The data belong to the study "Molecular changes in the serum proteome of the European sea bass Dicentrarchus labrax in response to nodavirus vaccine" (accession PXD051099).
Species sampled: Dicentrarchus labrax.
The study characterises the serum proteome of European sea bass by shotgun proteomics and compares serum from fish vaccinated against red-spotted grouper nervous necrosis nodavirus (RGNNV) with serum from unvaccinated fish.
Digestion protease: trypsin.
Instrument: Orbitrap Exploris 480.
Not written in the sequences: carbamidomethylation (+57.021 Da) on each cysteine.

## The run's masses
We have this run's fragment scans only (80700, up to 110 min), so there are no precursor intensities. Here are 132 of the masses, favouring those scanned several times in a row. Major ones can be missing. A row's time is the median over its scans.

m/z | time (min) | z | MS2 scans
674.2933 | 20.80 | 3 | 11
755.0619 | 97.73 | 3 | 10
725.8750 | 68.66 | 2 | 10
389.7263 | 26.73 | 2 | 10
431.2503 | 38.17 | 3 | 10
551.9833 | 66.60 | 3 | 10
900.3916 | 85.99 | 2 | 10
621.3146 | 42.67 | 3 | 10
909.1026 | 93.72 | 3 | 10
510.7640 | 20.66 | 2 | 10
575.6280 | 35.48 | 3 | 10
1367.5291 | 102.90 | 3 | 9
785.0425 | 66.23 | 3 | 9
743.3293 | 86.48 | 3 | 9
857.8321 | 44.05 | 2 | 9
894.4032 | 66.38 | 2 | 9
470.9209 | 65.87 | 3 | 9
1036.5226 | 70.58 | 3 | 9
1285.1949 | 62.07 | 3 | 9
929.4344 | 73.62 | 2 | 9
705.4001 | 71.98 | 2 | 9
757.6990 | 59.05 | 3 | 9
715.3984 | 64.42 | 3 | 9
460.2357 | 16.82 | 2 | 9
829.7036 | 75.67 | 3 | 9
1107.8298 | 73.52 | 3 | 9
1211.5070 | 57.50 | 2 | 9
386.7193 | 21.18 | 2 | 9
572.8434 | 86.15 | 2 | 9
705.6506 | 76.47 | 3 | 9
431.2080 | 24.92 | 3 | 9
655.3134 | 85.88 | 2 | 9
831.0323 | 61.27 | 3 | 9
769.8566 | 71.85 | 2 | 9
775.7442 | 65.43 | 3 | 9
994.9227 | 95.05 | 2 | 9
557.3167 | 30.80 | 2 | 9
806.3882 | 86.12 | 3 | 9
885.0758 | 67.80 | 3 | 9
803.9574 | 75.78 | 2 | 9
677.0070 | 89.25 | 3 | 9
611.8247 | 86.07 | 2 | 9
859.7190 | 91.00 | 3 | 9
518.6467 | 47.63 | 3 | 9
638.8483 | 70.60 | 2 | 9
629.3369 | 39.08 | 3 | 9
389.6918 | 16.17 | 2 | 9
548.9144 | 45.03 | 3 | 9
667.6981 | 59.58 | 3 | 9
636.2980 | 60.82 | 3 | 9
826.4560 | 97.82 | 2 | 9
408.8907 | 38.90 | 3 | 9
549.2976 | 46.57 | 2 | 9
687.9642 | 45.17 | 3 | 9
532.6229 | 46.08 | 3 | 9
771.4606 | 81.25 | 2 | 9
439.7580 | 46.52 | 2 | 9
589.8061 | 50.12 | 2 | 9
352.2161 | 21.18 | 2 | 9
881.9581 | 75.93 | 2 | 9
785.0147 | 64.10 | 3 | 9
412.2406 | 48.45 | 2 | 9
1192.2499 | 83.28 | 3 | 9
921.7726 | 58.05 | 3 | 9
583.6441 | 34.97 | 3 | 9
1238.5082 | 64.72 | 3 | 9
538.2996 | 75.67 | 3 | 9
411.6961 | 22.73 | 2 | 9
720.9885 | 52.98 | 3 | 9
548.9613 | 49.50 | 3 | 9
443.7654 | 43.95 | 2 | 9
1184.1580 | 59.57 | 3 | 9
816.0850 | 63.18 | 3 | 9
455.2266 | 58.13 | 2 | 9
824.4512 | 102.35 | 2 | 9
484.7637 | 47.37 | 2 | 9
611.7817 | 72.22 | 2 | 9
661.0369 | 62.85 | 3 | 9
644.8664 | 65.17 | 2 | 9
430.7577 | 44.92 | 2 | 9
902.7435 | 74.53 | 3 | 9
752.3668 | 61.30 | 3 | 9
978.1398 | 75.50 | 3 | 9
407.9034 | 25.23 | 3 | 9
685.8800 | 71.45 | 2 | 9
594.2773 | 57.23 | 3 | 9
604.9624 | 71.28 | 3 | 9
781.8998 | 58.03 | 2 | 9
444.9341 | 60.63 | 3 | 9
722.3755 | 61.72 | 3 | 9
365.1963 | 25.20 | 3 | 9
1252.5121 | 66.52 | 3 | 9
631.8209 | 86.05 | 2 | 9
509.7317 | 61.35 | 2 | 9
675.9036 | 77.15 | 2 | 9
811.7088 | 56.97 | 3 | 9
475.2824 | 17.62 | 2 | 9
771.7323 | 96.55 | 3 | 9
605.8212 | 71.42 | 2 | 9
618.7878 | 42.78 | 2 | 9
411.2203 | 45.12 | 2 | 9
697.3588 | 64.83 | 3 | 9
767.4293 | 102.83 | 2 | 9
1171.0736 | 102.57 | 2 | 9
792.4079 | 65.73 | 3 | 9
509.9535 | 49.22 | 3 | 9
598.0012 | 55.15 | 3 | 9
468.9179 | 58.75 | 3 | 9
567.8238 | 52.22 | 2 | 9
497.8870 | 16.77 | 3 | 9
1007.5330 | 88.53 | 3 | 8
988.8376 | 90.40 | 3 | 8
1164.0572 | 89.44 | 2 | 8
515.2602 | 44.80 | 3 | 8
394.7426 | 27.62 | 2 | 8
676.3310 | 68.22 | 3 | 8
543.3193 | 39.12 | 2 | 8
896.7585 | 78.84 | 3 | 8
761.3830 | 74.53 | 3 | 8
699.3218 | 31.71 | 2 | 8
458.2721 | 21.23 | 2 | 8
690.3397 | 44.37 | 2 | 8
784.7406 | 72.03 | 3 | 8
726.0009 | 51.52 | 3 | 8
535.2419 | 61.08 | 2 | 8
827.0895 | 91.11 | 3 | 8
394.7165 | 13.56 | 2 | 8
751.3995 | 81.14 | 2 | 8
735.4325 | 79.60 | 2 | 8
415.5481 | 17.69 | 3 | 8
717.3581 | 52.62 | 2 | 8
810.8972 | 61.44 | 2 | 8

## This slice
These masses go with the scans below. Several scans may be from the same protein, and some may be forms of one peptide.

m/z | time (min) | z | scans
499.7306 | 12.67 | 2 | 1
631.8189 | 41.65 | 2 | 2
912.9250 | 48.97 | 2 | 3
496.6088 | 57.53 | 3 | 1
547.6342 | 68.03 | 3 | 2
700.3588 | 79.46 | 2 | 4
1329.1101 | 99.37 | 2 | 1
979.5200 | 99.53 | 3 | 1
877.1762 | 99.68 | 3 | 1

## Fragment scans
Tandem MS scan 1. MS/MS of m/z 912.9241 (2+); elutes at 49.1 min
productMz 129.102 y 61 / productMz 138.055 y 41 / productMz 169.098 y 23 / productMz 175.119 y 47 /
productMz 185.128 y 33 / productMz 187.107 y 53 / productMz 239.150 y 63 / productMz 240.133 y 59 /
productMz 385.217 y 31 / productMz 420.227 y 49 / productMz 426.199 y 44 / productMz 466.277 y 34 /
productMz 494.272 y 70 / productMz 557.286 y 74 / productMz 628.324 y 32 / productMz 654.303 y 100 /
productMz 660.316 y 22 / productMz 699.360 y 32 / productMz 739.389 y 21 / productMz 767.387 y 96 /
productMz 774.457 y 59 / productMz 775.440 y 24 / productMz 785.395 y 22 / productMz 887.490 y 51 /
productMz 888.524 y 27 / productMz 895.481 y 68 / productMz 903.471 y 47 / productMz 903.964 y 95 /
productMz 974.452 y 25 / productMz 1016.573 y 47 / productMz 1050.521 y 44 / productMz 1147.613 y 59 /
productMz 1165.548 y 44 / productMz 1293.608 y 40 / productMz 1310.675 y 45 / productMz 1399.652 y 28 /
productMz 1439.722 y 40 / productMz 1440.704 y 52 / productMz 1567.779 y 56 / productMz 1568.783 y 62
Ions assigned:
- 175.119: y(1)
- 1050.521: y(8)
- 1165.548: y(9)
- 1293.608: y(10)
- 185.128: b(2)
Candidates, best first: {"IAEAM(ox)QDYLNNEEIR": "90%"}
Probably mixed in: QKQEYMELGLTQTVR [z=2] - b(3) 385.217, y(9) 1016.573, y(10) 1147.613, y(11) 1310.675, y(12) 1439.722, y(13) 1567.779

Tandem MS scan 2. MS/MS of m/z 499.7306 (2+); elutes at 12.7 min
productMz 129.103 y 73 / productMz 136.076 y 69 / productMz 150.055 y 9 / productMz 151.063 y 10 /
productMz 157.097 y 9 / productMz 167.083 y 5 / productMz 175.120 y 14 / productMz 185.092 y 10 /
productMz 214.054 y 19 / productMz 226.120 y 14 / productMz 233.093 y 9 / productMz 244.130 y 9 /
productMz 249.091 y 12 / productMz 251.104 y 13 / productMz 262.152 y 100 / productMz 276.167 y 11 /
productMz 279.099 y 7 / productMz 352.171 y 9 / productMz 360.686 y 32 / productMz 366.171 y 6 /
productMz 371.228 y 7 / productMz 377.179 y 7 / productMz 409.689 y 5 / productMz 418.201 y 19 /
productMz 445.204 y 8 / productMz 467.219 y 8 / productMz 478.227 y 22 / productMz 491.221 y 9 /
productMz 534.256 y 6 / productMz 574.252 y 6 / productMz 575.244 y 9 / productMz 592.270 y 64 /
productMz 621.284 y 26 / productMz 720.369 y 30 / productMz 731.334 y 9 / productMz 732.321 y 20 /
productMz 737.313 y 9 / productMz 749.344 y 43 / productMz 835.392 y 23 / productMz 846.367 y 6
Ions assigned:
- 262.152: y(2)
- 136.076: immonium Y
- 592.270: y(5)
- 360.686: y(6)(2+)
- 720.369: y(6)
- 835.392: y(7)
- 478.227: y(4)
- 418.201: y(7)(2+)
- 175.120: y(1)
- 251.104: a(2)
- 491.221: parent-NH3(2+)
- 575.244: y(5)-NH3
- 352.171: y(6)-NH3(2+)
- 244.130: int(DK)
- 737.313: b(6)
- 279.099: b(2)
- 377.179: y(3)
- 409.689: y(7)-NH3(2+)
Candidates, best first: {"YDKNTDSR": "99%"}

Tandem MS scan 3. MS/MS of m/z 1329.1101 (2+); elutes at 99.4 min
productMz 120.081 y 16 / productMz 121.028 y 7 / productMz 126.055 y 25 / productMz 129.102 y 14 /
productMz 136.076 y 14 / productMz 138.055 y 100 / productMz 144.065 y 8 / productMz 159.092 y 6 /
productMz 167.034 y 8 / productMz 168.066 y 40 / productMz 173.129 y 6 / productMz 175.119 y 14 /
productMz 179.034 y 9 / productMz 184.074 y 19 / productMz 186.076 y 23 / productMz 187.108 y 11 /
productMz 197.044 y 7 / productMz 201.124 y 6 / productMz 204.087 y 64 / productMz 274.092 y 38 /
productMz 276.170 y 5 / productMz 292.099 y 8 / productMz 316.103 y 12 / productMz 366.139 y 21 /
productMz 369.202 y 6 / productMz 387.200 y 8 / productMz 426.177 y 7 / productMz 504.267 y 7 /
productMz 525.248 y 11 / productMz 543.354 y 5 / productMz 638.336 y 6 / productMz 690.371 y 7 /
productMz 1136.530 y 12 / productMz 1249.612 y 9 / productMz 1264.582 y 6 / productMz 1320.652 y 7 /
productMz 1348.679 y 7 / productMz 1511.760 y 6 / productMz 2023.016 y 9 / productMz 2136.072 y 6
Ions assigned:
- 120.081: immonium F
- 136.076: immonium Y
- 175.119: y(1)
- 1136.530: y(10)
- 1249.612: y(11)
- 1348.679: y(12)
Candidates, best first: {"QYFSDFTQEYVISMEDVEASLR": "60%"}

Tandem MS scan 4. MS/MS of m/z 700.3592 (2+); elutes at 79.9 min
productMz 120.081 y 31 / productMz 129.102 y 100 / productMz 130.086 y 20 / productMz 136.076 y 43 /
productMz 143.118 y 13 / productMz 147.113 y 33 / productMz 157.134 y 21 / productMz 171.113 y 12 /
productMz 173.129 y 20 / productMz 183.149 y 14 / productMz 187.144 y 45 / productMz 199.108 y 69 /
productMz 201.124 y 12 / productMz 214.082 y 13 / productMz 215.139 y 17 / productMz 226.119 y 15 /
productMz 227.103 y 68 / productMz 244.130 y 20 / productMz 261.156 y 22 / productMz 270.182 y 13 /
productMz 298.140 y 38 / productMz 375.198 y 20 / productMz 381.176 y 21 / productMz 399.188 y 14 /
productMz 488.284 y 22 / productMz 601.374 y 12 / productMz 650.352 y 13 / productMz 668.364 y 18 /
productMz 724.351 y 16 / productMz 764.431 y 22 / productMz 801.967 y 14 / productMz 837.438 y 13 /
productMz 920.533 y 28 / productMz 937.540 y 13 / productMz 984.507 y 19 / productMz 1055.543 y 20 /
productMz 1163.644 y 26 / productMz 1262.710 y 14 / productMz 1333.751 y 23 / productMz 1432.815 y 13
Ions assigned:
- 129.102: y(1)-H2O
- 136.076: immonium Y
- 147.113: y(1)
- 120.081: immonium F
- 130.086: y(1)-NH3
- 1055.543: y(9)
- 984.507: y(8)
- 724.351: y(6)
- 837.438: y(7)
- 214.082: b(3)-H2O
- 201.124: y(2)-NH3
Candidates, best first: {"GSSIAFLYDIDAK": "90%"}

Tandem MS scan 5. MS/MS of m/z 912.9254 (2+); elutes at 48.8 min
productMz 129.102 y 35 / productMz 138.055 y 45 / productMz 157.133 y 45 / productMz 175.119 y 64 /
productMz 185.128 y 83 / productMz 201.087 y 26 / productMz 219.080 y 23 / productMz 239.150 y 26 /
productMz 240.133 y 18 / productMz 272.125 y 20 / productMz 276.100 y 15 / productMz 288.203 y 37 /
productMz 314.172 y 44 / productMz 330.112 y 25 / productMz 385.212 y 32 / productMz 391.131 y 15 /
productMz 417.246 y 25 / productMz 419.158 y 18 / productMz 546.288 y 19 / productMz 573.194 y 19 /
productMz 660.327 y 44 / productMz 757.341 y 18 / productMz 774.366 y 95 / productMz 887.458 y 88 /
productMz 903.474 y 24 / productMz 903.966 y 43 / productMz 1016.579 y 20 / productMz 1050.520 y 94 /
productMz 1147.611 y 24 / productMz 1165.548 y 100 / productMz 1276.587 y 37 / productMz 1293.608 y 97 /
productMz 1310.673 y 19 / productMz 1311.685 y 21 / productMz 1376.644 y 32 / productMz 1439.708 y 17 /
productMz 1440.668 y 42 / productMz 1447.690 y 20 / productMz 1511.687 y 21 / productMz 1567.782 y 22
The same precursor as scan 1 and at about the same time. The peaks in common include scan 1's b(2), y(1), y(8), y(9) and y(10).
Ions assigned:
- 1165.548: y(9)
- 1293.608: y(10)
- 1050.520: y(8)
- 887.458: y(7)
- 185.128: b(2)
- 175.119: y(1)
- 157.133: a(2)
- 660.327: y(5)
- 314.172: b(3)
- 288.203: y(2)
- 1276.587: y(10)-NH3
- 1376.644: y(11)-CH4SO
- 385.212: b(4)
- 201.087: int(AE)
- 417.246: y(3)
- 219.080: int(AM(ox))
- 1511.687: y(12)
- 1447.690: y(12)-CH4SO
- 272.125: int(AEA)
- 546.288: y(4)
- 419.158: int(AEAM(ox))
- 757.341: y(6)-NH3
- 391.131: int(M(ox)QD)
- 276.100: int(M(ox)Q)
Candidates, best first: {"IAEAM(ox)QDYLNNEEIR": "99%"}
Probably mixed in: QKQEYMELGLTQTVR [z=2] - y(9) 1016.579, y(10) 1147.611, y(11) 1310.673, y(13) 1567.782

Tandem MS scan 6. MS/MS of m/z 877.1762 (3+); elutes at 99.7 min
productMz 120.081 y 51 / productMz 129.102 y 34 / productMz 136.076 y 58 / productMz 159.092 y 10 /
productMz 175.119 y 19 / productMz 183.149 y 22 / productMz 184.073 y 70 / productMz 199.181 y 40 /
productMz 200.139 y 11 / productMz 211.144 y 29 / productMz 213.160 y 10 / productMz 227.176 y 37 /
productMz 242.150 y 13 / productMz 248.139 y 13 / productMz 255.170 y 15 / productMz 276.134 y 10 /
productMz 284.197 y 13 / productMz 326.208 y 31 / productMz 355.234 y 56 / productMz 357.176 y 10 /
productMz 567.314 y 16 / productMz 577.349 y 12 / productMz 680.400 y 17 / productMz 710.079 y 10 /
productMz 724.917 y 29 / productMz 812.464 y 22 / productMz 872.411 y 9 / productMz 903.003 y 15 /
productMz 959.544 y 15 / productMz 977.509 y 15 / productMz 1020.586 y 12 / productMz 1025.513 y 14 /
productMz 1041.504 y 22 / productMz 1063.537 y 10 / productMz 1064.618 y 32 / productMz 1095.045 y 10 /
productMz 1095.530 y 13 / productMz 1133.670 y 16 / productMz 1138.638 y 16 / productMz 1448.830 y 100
Ions assigned:
- 1448.830: y(13)
- 355.234: b(3)
- 120.081: immonium F
- 199.181: a(2)
- 227.176: b(2)
- 1064.618: y(19)(2+)
- 211.144: int(PL)
- 724.917: y(13)(2+)
- 183.149: int(PL-CO)
- 175.119: y(1)
- 680.400: int(PLIENL)
- 567.314: int(PLIEN)
- 1133.670: y(10)
- 903.003: y(16)(2+)
- 959.544: y(17)(2+)
- 248.139: int(QF-CO)
- 242.150: int(IQ)
- 1020.586: y(9)
- 577.349: y(5)
- 276.134: int(QF)
- 357.176: int(IEN)
Candidates, best first: {"IIQFPLIENLPAFLESVKGFVVR": "90%"}

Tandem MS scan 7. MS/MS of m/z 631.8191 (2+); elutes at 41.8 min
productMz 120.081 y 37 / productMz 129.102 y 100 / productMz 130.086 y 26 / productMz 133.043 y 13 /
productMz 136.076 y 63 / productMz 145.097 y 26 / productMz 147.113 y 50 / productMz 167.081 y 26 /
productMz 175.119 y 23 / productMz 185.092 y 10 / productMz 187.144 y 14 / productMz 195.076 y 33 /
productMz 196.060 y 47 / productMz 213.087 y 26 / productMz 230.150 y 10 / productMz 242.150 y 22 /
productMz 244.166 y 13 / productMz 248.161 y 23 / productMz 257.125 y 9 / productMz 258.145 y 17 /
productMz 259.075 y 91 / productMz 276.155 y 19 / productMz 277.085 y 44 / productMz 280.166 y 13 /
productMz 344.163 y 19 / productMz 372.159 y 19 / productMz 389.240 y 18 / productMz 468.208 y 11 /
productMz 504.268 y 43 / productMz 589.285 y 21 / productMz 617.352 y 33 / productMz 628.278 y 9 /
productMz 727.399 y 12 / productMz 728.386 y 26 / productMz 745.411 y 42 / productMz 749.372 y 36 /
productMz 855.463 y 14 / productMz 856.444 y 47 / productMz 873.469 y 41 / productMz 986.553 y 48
Ions assigned:
- 129.102: y(1)-H2O
- 259.075: b(2)-H2O
- 147.113: y(1)
- 986.553: y(8)
- 856.444: y(7)-NH3
- 277.085: b(2)
- 504.268: y(4)
- 745.411: y(6)
- 873.469: y(7)
- 617.352: y(5)
- 728.386: y(6)-NH3
- 130.086: y(1)-NH3
- 213.087: b(2)-CH4SO
- 242.150: int(IQ)
- 372.159: b(3)-H2O
- 276.155: y(2)
- 389.240: y(3)
- 258.145: y(2)-H2O
- 855.463: y(7)-H2O
- 727.399: y(6)-H2O
- 257.125: int(QQ)
- 628.278: b(5)-H2O
Candidates, best first: {"EM(ox)IQQIDLEK": "99%"}

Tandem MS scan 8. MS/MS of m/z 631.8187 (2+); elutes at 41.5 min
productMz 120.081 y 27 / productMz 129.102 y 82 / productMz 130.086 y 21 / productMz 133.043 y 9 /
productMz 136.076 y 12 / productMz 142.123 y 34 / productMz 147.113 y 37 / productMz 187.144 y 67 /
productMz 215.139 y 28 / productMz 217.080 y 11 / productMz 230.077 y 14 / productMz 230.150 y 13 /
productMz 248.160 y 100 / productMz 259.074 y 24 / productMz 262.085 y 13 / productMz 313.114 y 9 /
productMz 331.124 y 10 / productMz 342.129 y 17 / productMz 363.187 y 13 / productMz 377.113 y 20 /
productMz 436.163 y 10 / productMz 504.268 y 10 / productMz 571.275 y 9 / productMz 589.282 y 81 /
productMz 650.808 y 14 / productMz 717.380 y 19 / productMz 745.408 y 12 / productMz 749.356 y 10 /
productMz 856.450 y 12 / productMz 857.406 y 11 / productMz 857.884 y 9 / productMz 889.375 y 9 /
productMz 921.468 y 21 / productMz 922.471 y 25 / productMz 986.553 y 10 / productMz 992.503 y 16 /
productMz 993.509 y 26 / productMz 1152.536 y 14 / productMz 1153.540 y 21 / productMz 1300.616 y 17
The same precursor as scan 7 and at about the same time. Recurring here: that scan's y(1), y(4), y(6) and y(8).
Ions assigned:
- 129.102: y(1)-H2O
- 147.113: y(1)
- 259.074: b(2)-H2O
- 130.086: y(1)-NH3
- 856.450: y(7)-NH3
- 745.408: y(6)
- 504.268: y(4)
- 986.553: y(8)
Candidates, best first: {"EM(ox)IQQIDLEK": "90%"}
Probably mixed in: ITDNM(ox)FCAGFKPEDTK [z=3] - b(2) 215.139, y(2) 248.160, y(3) 363.187, y(5) 589.282, y(6) 717.380, y(8) 921.468, y(9) 992.503, y(10) 1152.536

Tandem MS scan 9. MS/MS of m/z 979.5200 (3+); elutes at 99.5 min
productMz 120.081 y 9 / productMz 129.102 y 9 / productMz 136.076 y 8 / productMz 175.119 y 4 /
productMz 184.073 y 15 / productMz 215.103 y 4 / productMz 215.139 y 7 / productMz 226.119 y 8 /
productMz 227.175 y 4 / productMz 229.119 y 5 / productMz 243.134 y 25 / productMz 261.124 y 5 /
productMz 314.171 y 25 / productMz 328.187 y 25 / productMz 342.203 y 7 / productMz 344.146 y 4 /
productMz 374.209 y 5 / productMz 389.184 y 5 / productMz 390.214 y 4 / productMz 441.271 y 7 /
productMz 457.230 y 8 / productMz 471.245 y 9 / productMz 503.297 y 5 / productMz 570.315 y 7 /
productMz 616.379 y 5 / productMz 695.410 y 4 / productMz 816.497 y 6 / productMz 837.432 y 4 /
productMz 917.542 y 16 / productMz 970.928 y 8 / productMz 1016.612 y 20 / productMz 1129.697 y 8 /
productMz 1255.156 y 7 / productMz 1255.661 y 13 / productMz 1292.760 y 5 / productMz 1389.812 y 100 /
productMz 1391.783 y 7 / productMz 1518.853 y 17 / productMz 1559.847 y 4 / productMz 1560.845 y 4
Ions assigned:
- 314.171: b(3)
- 243.134: b(2)
- 1255.661: y(21)(2+) iso1
- 129.102: y(1)-H2O
- 120.081: immonium F
- 136.076: immonium Y
- 215.139: a(2)
- 1255.156: y(21)(2+)
- 1560.845: y(13) iso1
- 1559.847: y(13)
Candidates, best first: {"LEALPQYVSDFISQLNMEDKLIQLK selected as M+1": "60%"}

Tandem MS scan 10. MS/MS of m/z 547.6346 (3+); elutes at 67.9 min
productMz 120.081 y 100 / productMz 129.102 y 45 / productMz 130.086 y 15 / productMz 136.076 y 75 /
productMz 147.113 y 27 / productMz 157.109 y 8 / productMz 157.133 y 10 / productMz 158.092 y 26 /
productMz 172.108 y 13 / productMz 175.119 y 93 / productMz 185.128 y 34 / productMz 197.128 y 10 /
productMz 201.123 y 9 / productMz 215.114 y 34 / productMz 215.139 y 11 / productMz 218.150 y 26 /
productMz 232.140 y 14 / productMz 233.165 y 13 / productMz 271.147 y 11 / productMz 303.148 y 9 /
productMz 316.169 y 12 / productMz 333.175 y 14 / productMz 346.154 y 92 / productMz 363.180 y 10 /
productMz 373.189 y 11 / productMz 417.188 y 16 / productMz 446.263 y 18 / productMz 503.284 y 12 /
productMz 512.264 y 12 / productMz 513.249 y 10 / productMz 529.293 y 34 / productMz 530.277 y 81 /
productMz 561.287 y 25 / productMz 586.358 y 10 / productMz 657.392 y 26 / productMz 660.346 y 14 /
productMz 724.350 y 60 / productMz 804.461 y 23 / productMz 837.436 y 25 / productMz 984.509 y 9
Against scan 4, this peptide measures about 241.18 Da heavier. Shared peaks include that scan's y(1), y(6), y(7) and y(8).
Ions assigned:
- 120.081: immonium F
- 136.076: immonium Y
- 724.350: y(6)
- 129.102: y(1)-H2O
- 185.128: int(IA)
- 147.113: y(1)
- 218.150: y(2)
- 657.392: b(7)
- 561.287: y(5)
- 837.436: y(7)
- 804.461: b(8)
- 446.263: y(4)
- 130.086: y(1)-NH3
- 333.175: y(3)
- 586.358: b(6)
- 157.133: int(IA-CO)
- 201.123: y(2)-NH3
- 984.509: y(8)
Candidates, best first: {"LKGSSIAFLYDIDAK": "99%"}

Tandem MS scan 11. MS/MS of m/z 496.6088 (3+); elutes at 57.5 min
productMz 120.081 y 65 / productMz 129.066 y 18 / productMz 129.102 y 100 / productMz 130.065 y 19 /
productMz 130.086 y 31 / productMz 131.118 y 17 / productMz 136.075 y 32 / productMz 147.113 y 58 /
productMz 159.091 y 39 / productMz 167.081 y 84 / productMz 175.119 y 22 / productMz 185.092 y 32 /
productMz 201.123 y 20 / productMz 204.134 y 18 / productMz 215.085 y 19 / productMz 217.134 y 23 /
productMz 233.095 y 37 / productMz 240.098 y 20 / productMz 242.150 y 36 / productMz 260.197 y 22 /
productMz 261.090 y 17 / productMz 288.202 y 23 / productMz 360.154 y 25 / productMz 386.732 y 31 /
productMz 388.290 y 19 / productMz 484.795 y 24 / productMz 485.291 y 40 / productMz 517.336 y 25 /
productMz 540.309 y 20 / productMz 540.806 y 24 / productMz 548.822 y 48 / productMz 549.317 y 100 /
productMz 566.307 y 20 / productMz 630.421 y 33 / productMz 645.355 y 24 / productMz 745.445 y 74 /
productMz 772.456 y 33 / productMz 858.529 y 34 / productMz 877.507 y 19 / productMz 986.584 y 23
Ions assigned:
- 549.317: y(9)-NH3(2+)
- 129.102: y(1)-H2O
- 745.445: y(6)
- 147.113: y(1)
- 548.822: y(9)-H2O(2+)
- 485.291: y(8)-NH3(2+)
- 233.095: a(2)
- 242.150: int(IQ)
- 858.529: y(7)
- 630.421: y(5)
- 130.086: y(1)-NH3
- 517.336: y(4)
- 484.795: y(8)-H2O(2+)
- 986.584: y(8)
- 260.197: y(2)
- 388.290: y(3)
- 261.090: b(2)
Candidates, best first: {"EMIQQIDLEKLK": "99%"}

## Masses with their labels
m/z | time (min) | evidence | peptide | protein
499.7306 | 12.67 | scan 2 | YDKNTDSR | apobb.1
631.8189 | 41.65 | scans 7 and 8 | EM(ox)IQQIDLEK | apobb.1
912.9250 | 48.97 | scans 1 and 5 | IAEAM(ox)QDYLNNEEIR | apobb.1
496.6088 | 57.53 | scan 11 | EMIQQIDLEKLK | apobb.1
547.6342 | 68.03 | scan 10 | LKGSSIAFLYDIDAK | apobb.1
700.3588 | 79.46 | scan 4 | GSSIAFLYDIDAK | apobb.1
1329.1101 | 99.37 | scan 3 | QYFSDFTQEYVISMEDVEASLR (uncertain) | apobb.1, if the peptide is right
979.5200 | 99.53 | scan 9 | LEALPQYVSDFISQLNMEDKLIQLK selected as M+1 (uncertain) | apobb.1, if the peptide is right
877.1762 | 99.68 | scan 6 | IIQFPLIENLPAFLESVKGFVVR | apobb.1

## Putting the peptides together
- Scans 1, 2, 4, 5, 6, 7, 8, 10 and 11: 7 peptides of Vitellogenin domain-containing protein (apobb.1, A0A8C4GX89). These scans cover residues 1930-1975 and 2091-2115 of its 3807 residues. Scans 3 and 9 may belong here too.